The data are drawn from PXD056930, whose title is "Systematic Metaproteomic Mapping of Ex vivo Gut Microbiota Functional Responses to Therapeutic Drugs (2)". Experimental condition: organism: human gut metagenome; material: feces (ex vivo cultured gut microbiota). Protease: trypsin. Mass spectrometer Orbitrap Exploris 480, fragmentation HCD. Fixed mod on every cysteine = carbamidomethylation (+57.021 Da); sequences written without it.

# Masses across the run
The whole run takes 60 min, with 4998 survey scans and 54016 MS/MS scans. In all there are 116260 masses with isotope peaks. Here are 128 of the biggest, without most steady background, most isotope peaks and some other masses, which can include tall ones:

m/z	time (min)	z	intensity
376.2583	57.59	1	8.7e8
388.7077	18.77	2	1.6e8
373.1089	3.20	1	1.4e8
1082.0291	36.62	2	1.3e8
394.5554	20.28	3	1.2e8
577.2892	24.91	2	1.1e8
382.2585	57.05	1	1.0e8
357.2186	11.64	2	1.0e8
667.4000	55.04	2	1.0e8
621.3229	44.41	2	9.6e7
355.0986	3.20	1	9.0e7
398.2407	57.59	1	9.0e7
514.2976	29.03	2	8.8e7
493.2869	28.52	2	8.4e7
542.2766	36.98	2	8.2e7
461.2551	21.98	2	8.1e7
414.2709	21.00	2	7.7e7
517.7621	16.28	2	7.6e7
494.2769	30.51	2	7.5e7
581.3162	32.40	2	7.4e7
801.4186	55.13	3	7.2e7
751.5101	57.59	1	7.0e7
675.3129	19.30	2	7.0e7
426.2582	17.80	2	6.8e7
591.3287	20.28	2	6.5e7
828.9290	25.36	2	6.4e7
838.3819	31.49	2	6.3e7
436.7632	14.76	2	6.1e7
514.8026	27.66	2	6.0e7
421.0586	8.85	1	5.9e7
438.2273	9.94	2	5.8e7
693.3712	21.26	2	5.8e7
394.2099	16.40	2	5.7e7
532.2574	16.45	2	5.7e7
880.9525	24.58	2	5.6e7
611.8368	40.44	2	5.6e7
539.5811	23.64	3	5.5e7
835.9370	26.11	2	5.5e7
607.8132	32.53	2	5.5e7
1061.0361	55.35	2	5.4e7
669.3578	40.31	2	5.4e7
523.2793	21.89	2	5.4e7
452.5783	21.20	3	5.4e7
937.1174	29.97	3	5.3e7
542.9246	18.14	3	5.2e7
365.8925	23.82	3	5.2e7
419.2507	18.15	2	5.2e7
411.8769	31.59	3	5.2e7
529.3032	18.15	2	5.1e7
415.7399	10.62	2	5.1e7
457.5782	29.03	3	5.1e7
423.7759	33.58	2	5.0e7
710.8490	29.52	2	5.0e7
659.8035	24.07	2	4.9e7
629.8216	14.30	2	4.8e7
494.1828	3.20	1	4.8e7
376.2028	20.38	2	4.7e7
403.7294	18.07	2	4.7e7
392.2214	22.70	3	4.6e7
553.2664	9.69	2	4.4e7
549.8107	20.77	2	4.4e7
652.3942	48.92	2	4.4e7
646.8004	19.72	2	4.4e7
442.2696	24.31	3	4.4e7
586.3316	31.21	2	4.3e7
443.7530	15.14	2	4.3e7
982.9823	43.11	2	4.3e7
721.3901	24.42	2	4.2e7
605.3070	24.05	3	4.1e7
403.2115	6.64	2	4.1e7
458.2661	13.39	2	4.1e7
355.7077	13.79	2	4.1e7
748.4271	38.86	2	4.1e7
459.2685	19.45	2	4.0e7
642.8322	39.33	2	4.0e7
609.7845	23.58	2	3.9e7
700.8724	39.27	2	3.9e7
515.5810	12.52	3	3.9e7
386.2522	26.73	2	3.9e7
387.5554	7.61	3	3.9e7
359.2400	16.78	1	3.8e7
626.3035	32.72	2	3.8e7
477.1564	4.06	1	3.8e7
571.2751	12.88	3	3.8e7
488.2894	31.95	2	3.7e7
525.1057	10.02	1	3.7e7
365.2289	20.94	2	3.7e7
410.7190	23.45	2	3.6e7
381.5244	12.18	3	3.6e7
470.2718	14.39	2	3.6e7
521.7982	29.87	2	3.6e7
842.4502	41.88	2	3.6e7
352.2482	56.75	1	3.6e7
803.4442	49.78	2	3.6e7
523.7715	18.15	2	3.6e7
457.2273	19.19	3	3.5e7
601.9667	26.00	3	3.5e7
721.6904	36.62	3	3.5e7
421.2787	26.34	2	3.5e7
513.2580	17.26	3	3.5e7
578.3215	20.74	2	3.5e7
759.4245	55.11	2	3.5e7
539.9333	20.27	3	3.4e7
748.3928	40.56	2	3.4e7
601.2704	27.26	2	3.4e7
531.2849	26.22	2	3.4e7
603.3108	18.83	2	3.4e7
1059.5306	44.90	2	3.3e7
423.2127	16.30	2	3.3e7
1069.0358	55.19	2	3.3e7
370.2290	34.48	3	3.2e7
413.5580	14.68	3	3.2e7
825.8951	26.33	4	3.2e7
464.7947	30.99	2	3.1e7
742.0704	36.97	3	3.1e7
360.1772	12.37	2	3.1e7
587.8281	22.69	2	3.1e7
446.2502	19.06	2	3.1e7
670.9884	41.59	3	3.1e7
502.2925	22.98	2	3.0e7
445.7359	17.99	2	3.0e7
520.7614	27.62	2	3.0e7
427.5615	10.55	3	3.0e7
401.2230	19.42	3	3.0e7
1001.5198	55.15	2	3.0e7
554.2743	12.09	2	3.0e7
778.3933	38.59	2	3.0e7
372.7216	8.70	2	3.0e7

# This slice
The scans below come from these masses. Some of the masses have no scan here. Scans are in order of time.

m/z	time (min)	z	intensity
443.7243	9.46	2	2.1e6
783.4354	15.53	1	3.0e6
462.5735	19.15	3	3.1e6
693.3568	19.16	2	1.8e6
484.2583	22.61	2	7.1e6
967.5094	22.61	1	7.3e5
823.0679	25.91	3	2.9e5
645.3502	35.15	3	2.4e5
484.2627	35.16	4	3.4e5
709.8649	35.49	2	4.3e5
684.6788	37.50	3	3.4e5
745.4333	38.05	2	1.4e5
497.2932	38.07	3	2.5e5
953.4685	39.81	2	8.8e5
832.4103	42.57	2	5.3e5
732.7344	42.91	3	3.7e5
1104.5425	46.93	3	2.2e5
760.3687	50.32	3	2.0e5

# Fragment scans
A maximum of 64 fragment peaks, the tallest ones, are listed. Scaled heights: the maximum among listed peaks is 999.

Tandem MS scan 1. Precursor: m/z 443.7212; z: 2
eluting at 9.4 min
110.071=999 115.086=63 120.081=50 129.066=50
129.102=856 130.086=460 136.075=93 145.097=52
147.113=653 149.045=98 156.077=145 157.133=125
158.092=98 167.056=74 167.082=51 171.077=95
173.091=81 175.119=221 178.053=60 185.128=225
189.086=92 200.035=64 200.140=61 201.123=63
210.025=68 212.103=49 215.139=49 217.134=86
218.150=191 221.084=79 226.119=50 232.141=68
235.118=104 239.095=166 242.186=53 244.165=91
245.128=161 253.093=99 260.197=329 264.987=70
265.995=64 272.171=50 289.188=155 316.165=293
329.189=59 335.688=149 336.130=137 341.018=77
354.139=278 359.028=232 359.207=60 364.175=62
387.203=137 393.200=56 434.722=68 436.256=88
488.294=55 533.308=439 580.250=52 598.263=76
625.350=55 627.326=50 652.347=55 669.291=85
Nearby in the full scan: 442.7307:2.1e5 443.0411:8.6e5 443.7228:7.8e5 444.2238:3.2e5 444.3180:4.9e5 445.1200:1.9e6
Annotation:
147.11 y1
218.15 y2
289.19 y3
436.26 y4
533.31 y5
335.69 y6^2
393.20 y7^2
354.14 b3
598.26 b5
669.29 b6
129.10 y1-H2O
130.09 y1-NH3
200.14 y2-H2O
201.12 y2-NH3
336.13 b3-H2O
580.25 b5-H2O
189.09 a2
434.72 precursor-H2O^2
217.13 int(PF-CO)
235.12 int(HP)
245.13 int(PF)
253.09 int(DH)
316.17 int(PFA)
387.20 int(PFAA)
110.07 imm. H
120.08 imm. F
Possible identities:
1. TDHPFAAK: 0.90

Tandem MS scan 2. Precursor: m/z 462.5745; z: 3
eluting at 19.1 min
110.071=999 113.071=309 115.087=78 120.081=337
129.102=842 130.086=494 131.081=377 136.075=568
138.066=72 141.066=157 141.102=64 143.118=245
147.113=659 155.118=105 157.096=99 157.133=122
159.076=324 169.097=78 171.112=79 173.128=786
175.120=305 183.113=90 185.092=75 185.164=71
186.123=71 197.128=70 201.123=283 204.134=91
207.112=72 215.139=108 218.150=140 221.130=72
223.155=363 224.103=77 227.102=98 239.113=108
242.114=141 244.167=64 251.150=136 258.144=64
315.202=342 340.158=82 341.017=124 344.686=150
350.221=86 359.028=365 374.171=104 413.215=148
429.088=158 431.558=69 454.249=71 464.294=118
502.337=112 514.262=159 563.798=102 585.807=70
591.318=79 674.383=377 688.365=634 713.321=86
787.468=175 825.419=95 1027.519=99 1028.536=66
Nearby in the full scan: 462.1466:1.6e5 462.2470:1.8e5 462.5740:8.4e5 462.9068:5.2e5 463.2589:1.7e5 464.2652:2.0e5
Annotation:
147.11 y1
218.15 y2
315.20 y3
591.32 y5
688.37 y6
344.69 y6^2
825.42 y7
413.22 y7^2
1027.52 y9
514.26 y9^2
563.80 y10^2
159.08 b2
129.10 y1-H2O
130.09 y1-NH3
201.12 y2-NH3
141.07 b2-H2O
242.11 b3-H2O
131.08 a2
141.10 int(PA-CO)
169.10 int(PA)
227.10 int(PE)
239.11 int(TH)
340.16 int(TTH)
374.17 int(PEF)
110.07 imm. H
120.08 imm. F
Possible identities:
1. GTTVTTHPEFPAK: 0.99

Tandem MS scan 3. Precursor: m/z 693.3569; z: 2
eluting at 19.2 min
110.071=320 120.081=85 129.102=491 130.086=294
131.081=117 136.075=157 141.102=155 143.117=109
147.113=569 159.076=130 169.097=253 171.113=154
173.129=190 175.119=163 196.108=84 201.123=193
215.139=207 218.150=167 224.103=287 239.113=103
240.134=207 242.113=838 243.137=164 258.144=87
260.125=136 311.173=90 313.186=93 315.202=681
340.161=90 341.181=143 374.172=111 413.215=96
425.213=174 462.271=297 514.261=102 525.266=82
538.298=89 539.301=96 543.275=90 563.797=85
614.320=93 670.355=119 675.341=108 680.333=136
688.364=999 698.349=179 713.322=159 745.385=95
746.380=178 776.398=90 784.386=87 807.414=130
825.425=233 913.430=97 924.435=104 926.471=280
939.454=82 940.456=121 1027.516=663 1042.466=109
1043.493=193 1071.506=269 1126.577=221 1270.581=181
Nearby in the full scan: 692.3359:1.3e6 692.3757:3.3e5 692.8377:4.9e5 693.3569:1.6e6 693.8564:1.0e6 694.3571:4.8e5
Same neutral mass as scan 2, at another charge and at about the same time. Shared peaks include that scan's y2, y3, y6, y7, y7^2, y9, y9^2 and y10^2.
Annotation:
147.11 y1
218.15 y2
315.20 y3
462.27 y4
688.36 y6
825.43 y7
413.22 y7^2
926.47 y8
1027.52 y9
514.26 y9^2
1126.58 y10
563.80 y10^2
614.32 y11^2
159.08 b2
260.13 b3
698.35 b7
924.44 b9
1071.51 b10
129.10 y1-H2O
130.09 y1-NH3
201.12 y2-NH3
670.36 y6-H2O
807.41 y7-H2O
242.11 b3-H2O
341.18 b4-H2O
543.28 b6-H2O
680.33 b7-H2O
131.08 a2
141.10 int(PA-CO)
169.10 int(PA)
239.11 int(TH)
340.16 int(TTH)
374.17 int(PEF)
110.07 imm. H
120.08 imm. F
Possible identities:
1. GTTVTTHPEFPAK: 0.99

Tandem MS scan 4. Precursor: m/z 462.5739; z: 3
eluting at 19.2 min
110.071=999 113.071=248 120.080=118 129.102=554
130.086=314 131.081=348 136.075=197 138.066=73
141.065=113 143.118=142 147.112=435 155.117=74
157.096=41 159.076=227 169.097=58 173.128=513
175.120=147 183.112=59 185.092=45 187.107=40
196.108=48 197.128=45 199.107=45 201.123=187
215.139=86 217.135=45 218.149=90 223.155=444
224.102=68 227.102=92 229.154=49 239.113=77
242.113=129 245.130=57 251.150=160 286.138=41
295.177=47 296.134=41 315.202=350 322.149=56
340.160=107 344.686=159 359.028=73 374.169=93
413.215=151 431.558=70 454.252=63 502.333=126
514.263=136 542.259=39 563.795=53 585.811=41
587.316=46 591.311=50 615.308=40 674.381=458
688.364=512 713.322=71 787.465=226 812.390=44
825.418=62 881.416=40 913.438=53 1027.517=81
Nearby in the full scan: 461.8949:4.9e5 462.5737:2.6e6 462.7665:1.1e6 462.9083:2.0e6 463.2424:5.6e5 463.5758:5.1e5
Same neutral mass as scan 3, at another charge and at about the same time. Shared peaks include scan 3's y2, y3, y6, y7, y7^2, y9, y9^2 and y10^2.
Annotation:
147.11 y1
218.15 y2
315.20 y3
591.31 y5
688.36 y6
344.69 y6^2
825.42 y7
413.22 y7^2
1027.52 y9
514.26 y9^2
563.80 y10^2
159.08 b2
129.10 y1-H2O
130.09 y1-NH3
201.12 y2-NH3
141.07 b2-H2O
242.11 b3-H2O
131.08 a2
169.10 int(PA)
199.11 int(PE-CO)
227.10 int(PE)
239.11 int(TH)
322.15 int(TTH-H2O)
340.16 int(TTH)
374.17 int(PEF)
542.26 int(PEFPA)
110.07 imm. H
120.08 imm. F
Possible identities:
1. GTTVTTHPEFPAK: 0.99

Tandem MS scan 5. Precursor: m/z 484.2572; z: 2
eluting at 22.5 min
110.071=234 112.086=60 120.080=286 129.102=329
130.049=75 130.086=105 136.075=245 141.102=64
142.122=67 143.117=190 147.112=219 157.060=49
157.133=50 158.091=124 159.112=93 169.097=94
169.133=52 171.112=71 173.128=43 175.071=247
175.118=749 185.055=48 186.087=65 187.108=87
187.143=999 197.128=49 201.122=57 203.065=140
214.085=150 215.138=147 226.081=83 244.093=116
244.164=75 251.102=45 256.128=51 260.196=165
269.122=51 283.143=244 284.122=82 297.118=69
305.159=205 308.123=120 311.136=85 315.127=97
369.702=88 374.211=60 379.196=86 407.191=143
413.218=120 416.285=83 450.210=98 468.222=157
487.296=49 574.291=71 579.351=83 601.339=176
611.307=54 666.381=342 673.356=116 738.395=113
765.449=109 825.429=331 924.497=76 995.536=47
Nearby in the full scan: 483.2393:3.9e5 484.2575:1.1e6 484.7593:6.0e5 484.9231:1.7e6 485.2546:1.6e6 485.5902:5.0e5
Annotation:
147.11 y1
260.20 y2
416.29 y4
579.35 y5
666.38 y6
765.45 y7
203.07 b2
129.10 y1-H2O
130.09 y1-NH3
185.06 b2-H2O
284.12 b3-H2O
175.07 a2
308.12 int(SYG)
407.19 int(VSYG)
136.08 imm. Y
Possible identities:
1. DSVSYGVIK: 0.98
Apparently also in the isolation window: TIENAVSHNLAQR, charge 3, m/z 484.92; its peaks: y1 175.12, b2 215.14, y3 374.21, y4 487.30, y5 601.34, y6 738.40, y7 825.43, y8 924.50, y9 995.54

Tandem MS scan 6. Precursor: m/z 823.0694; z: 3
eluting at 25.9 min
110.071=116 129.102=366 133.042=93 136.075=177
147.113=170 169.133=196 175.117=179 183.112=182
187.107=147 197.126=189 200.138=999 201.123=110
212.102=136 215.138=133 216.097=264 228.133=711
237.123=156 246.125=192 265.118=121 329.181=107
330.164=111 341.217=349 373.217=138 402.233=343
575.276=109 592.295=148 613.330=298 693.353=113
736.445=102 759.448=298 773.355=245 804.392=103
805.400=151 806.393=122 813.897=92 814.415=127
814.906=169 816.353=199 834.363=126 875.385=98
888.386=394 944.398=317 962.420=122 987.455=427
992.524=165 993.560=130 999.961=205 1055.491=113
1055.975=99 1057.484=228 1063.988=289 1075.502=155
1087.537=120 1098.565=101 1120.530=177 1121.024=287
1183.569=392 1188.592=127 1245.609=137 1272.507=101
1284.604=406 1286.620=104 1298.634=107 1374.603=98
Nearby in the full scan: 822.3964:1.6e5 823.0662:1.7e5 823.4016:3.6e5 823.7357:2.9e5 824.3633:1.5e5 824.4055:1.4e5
Annotation:
147.11 y1
402.23 y4
613.33 y6
773.36 y7
888.39 y8
987.46 y9
1183.57 y11
592.30 y11^2
999.96 y19^2
1063.99 y20^2
1120.53 y21^2
228.13 b2
341.22 b3
1284.60 b12
129.10 y1-H2O
201.12 y2-NH3
200.14 a2
169.13 int(PV-CO)
197.13 int(PV)
212.10 int(PN)
133.04 imm. C(cam)
1121.02 y21^2 iso1
Possible identities:
1. NLIQTEGRGEADPVVDCPNPSAK: 0.99

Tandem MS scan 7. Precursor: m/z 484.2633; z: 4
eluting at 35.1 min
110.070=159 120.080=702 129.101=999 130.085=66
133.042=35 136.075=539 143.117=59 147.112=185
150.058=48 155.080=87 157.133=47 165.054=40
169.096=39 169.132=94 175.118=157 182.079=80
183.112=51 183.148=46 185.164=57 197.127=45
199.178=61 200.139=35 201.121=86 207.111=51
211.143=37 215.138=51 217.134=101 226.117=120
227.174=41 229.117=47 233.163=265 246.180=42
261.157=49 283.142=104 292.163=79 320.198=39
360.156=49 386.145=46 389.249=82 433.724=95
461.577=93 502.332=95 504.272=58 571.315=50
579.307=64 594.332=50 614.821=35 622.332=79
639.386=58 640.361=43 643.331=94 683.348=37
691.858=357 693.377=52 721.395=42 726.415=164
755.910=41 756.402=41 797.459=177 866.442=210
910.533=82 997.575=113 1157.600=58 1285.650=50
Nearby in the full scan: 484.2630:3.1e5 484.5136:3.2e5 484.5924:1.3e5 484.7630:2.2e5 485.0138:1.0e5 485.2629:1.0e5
Annotation:
175.12 y1
389.25 y3
502.33 y4
639.39 y5
320.20 y5^2
726.42 y6
797.46 y7
910.53 y8
997.58 y9
1157.60 y10
579.31 y10^2
614.82 y11^2
1285.65 y12
643.33 y12^2
691.86 y13^2
461.58 y13^3
755.91 y14^2
504.27 y14^3
261.16 b2
683.35 y13-NH3^2
233.16 a2
155.08 int(PG)
183.11 int(SL-H2O)
197.13 int(IT-H2O)
201.12 int(SL)
215.14 int(IT)
226.12 int(PGA)
292.16 int(YK)
386.15 int(PGAC)
110.07 imm. H
120.08 imm. F
133.04 imm. C(cam)
136.08 imm. Y
Possible identities:
1. LFYKPGACSLASHITLR: 0.99

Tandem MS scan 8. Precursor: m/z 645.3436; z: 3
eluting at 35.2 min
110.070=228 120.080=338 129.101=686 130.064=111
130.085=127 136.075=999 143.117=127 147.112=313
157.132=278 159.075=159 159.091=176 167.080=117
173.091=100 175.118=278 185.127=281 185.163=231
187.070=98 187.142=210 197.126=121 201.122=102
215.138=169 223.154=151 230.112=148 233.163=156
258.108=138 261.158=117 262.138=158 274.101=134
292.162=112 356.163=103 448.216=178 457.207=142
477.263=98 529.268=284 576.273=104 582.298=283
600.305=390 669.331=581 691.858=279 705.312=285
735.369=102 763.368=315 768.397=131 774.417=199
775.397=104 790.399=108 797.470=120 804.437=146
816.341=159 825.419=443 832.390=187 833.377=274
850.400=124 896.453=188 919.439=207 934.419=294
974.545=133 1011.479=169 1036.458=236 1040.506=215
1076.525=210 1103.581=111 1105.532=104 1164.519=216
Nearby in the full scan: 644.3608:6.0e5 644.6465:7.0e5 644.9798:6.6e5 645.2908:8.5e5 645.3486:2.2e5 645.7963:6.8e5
The same neutral mass as scan 7, at another charge and at about the same time. Recurring here: scan 7's b2, y1, y7 and y13^2.
Annotation:
175.12 y1
797.47 y7
691.86 y13^2
261.16 b2
919.44 b8-H2O
233.16 a2
110.07 imm. H
120.08 imm. F
136.08 imm. Y
Possible identities:
1. LFYKPGACSLASHITLR: 0.90

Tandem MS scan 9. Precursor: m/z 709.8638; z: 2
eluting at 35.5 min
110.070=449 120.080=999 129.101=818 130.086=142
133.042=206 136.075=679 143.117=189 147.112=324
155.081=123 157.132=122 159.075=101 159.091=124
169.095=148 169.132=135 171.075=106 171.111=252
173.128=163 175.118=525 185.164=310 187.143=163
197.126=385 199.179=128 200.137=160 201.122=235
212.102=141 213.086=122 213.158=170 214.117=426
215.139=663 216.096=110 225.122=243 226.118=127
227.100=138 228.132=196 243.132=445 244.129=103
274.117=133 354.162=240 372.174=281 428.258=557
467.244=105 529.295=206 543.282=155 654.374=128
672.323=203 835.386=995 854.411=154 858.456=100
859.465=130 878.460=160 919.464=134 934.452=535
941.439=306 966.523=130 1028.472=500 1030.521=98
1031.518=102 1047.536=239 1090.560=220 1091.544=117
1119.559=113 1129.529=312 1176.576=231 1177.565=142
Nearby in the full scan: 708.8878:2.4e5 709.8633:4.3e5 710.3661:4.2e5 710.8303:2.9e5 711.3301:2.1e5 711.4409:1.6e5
Annotation:
175.12 y1
428.26 y4
543.28 y5
672.32 y6
835.39 y7
934.45 y8
1047.54 y9
1176.58 y10
243.13 b2
372.17 b3
225.12 b2-H2O
354.16 b3-H2O
467.24 b4-H2O
215.14 a2
136.08 imm. Y
Possible identities:
1. ELELVYEDGPVR: 0.99

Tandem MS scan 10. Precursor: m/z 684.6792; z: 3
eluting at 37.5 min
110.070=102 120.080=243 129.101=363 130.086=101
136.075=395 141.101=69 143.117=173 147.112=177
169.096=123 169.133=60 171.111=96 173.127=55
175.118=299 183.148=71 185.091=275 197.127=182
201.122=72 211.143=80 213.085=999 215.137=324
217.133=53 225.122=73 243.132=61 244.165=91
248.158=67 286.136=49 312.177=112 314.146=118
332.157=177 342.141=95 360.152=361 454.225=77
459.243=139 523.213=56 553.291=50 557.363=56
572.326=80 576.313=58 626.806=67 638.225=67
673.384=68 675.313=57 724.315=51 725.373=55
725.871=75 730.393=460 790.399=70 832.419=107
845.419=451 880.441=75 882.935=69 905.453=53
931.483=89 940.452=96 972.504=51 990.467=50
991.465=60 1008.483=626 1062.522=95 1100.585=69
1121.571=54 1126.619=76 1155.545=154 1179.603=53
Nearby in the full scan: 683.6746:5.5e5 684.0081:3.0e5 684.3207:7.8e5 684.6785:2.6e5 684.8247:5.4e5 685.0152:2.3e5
Annotation:
147.11 y1
557.36 y5
832.42 y7
931.48 y8
1062.52 y9
905.45 y17^2
243.13 b2
990.47 b10
129.10 y1-H2O
130.09 y1-NH3
225.12 b2-H2O
215.14 a2
136.08 imm. Y
991.47 b10 iso1
Possible identities:
1. ELGGYGADKVMVCDSPLLK: 0.90

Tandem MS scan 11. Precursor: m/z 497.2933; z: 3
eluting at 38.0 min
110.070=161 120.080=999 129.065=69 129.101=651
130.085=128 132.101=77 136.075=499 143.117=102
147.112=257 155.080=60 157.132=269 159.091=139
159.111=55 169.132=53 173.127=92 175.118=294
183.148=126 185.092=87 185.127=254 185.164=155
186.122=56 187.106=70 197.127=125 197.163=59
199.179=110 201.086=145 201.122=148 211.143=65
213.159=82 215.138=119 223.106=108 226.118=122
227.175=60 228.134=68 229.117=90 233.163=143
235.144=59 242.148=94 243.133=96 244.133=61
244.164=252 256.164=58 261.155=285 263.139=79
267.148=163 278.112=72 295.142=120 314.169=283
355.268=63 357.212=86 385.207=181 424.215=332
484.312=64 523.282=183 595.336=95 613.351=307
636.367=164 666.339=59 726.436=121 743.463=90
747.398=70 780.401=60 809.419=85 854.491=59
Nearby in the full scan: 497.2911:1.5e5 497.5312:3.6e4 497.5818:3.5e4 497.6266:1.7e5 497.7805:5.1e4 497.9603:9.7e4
Annotation:
147.11 y1
261.16 y2
424.22 y3
523.28 y4
636.37 y5
355.27 b3
484.31 b4
613.35 b5
726.44 b6
854.49 b7
129.10 y1-H2O
130.09 y1-NH3
747.40 y6-NH3
169.13 b3-H2O^2
595.34 b5-H2O
136.08 imm. Y
Possible identities:
1. KLIEELQLVYNK: 0.99

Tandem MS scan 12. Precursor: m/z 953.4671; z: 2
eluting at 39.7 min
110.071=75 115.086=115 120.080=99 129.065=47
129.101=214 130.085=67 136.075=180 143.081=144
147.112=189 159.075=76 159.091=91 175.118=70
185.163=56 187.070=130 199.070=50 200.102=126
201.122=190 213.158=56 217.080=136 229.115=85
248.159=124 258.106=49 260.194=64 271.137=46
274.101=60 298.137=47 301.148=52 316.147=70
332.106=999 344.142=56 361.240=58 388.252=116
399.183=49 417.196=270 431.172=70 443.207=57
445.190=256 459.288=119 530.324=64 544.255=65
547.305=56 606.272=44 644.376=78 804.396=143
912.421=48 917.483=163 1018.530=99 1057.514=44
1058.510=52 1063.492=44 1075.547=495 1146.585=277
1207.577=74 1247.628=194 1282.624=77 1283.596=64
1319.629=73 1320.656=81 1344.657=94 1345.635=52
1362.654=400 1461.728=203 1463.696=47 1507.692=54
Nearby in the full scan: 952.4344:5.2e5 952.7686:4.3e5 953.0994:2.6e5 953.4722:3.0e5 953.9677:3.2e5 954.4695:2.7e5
Annotation:
147.11 y1
260.19 y2
388.25 y4
459.29 y5
530.32 y6
804.40 y8
917.48 y9
1018.53 y10
1075.55 y11
1146.59 y12
1247.63 y13
1362.65 y14
1461.73 y15
217.08 b2
332.11 b3
445.19 b4
544.26 b5
129.10 y1-H2O
130.09 y1-NH3
1344.66 y14-H2O
1345.64 y14-NH3
199.07 b2-H2O
417.20 a4
115.09 int(AA-CO)
129.07 int(AG)
143.08 int(AA)
159.08 int(GT)
185.16 int(IV-CO)
200.10 int(AAG)
201.12 int(DI-CO)
213.16 int(IV)
229.12 int(DI)
271.14 int(AAGA)
298.14 int(VDT-H2O)
316.15 int(VDT)
344.14 int(DDI)
443.21 int(DDIV)
Possible identities:
1. TDDIVDTAGTLCNAAGALK: 0.99

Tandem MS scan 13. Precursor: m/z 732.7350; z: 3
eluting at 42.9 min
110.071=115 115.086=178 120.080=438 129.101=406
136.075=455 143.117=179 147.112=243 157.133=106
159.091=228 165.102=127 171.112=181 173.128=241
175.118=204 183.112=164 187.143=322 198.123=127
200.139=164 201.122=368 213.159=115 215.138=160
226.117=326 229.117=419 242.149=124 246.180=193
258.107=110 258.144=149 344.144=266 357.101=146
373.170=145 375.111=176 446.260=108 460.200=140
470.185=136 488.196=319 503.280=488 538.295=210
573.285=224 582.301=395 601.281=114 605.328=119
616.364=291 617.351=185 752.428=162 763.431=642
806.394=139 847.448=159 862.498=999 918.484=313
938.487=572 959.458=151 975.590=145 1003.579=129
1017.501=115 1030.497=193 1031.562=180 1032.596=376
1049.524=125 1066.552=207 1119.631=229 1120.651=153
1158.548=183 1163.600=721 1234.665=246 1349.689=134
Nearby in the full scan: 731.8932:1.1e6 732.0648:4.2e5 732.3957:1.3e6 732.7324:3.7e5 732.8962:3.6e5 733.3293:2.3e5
Annotation:
175.12 y1
538.30 y4
752.43 y6
938.49 y8
1066.55 y9
1163.60 y10
582.30 y10^2
605.33 b5
847.45 b7
918.48 b8
1031.56 b9
1049.52 y9-NH3
1003.58 a9
136.08 imm. Y
Possible identities:
1. YKAELIEAIPQGETISLYR selected as M+2: 0.99

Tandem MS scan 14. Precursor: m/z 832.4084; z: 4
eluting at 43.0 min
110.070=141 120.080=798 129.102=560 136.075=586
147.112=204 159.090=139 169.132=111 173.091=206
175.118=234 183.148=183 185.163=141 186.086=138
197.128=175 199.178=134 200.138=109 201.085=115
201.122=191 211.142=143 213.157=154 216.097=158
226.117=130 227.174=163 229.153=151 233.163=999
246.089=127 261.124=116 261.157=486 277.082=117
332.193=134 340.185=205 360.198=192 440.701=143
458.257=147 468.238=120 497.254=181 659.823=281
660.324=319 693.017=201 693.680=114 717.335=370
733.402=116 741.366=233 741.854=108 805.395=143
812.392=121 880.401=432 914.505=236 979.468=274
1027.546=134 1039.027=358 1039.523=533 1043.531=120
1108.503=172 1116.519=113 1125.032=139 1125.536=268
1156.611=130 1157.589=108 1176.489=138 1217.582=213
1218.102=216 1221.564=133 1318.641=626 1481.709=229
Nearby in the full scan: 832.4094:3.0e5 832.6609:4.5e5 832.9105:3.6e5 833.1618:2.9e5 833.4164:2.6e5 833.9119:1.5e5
Annotation:
175.12 y1
360.20 y4
497.25 y5
660.32 y6
717.34 y7
880.40 y8
440.70 y8^2
979.47 y9
1108.50 y10
1318.64 y12
659.82 y12^2
1481.71 y13
741.37 y13^2
805.40 y14^2
1039.03 y18^2
693.02 y18^3
1125.03 y20^2
1217.58 y22^2
261.16 b2
332.19 b3
1116.52 y20-NH3^2
233.16 a2
173.09 int(AT)
183.15 int(PL-CO)
186.09 int(GQ)
201.09 int(AE)
211.14 int(PL)
261.12 int(M(ox)L)
277.08 int(EM(ox))
340.19 int(PLE)
468.24 int(PLEQ)
110.07 imm. H
120.08 imm. F
136.08 imm. Y
1039.52 y18^2 iso1
1125.54 y20^2 iso1
Possible identities:
1. FIATAEM(ox)LGQGDPLEQKYPLEVYGYHGAGR: 0.99

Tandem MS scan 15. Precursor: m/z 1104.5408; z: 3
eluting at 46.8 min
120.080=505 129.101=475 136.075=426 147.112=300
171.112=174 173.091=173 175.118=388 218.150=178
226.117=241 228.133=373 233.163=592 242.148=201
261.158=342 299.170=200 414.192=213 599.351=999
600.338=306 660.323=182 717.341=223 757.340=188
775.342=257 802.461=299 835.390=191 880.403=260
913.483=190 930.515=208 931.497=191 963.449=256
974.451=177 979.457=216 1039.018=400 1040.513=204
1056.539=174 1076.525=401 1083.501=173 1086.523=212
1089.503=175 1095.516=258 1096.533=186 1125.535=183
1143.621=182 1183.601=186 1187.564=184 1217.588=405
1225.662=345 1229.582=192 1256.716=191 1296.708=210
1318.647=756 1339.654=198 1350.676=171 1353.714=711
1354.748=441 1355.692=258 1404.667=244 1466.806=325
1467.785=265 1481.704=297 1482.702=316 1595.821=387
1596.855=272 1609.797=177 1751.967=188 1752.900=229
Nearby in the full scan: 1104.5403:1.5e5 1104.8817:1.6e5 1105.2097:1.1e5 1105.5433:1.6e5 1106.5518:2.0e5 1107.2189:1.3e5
Annotation:
175.12 y1
660.32 y6
717.34 y7
880.40 y8
979.46 y9
1318.65 y12
1481.70 y13
1609.80 y14
1039.02 y18^2
1096.53 y19^2
1217.59 y22^2
1339.65 y24^2
261.16 b2
233.16 a2
299.17 int(LGQ)
120.08 imm. F
136.08 imm. Y
1482.70 y13 iso1
Possible identities:
1. FIATAEMLGQGDPLEQKYPLEVYGYHGAGR selected as M+1: 0.90

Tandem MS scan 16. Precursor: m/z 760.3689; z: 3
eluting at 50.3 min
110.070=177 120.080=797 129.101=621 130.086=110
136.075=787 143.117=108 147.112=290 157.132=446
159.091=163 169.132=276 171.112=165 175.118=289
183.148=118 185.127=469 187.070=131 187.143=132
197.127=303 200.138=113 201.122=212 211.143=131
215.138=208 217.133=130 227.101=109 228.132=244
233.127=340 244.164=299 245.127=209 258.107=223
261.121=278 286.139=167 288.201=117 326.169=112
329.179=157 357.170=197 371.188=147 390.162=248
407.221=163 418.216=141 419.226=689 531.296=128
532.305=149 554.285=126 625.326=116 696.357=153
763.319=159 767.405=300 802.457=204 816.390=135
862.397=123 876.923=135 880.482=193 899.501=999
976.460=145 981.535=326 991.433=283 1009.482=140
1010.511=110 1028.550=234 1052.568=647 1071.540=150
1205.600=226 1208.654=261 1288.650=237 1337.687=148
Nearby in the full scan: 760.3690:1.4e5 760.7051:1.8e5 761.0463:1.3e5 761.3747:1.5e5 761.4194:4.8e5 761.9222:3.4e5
Annotation:
175.12 y1
418.22 y3
531.30 y4
802.46 y7
899.50 y8
1028.55 y9
1288.65 y11
862.40 b8
991.43 b9
201.12 a2
390.16 int(EPY)
120.08 imm. F
136.08 imm. Y
159.09 imm. W
Possible identities:
1. DLKGGDEFEPYEPSALLGWR: 0.90

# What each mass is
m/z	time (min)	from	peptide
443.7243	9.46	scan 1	TDHPFAAK
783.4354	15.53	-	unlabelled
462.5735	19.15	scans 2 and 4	GTTVTTHPEFPAK
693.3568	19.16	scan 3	GTTVTTHPEFPAK
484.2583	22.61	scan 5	DSVSYGVIK
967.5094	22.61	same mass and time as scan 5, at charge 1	DSVSYGVIK
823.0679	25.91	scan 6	NLIQTEGRGEADPVVDCPNPSAK
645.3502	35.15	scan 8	LFYKPGACSLASHITLR
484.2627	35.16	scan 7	LFYKPGACSLASHITLR
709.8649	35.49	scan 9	ELELVYEDGPVR
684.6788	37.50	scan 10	ELGGYGADKVMVCDSPLLK
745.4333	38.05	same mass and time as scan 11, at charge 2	KLIEELQLVYNK
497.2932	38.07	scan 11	KLIEELQLVYNK
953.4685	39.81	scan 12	TDDIVDTAGTLCNAAGALK
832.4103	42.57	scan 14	FIATAEM(ox)LGQGDPLEQKYPLEVYGYHGAGR
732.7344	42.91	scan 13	YKAELIEAIPQGETISLYR selected as M+2
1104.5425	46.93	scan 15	FIATAEMLGQGDPLEQKYPLEVYGYHGAGR selected as M+1
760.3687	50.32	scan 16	DLKGGDEFEPYEPSALLGWR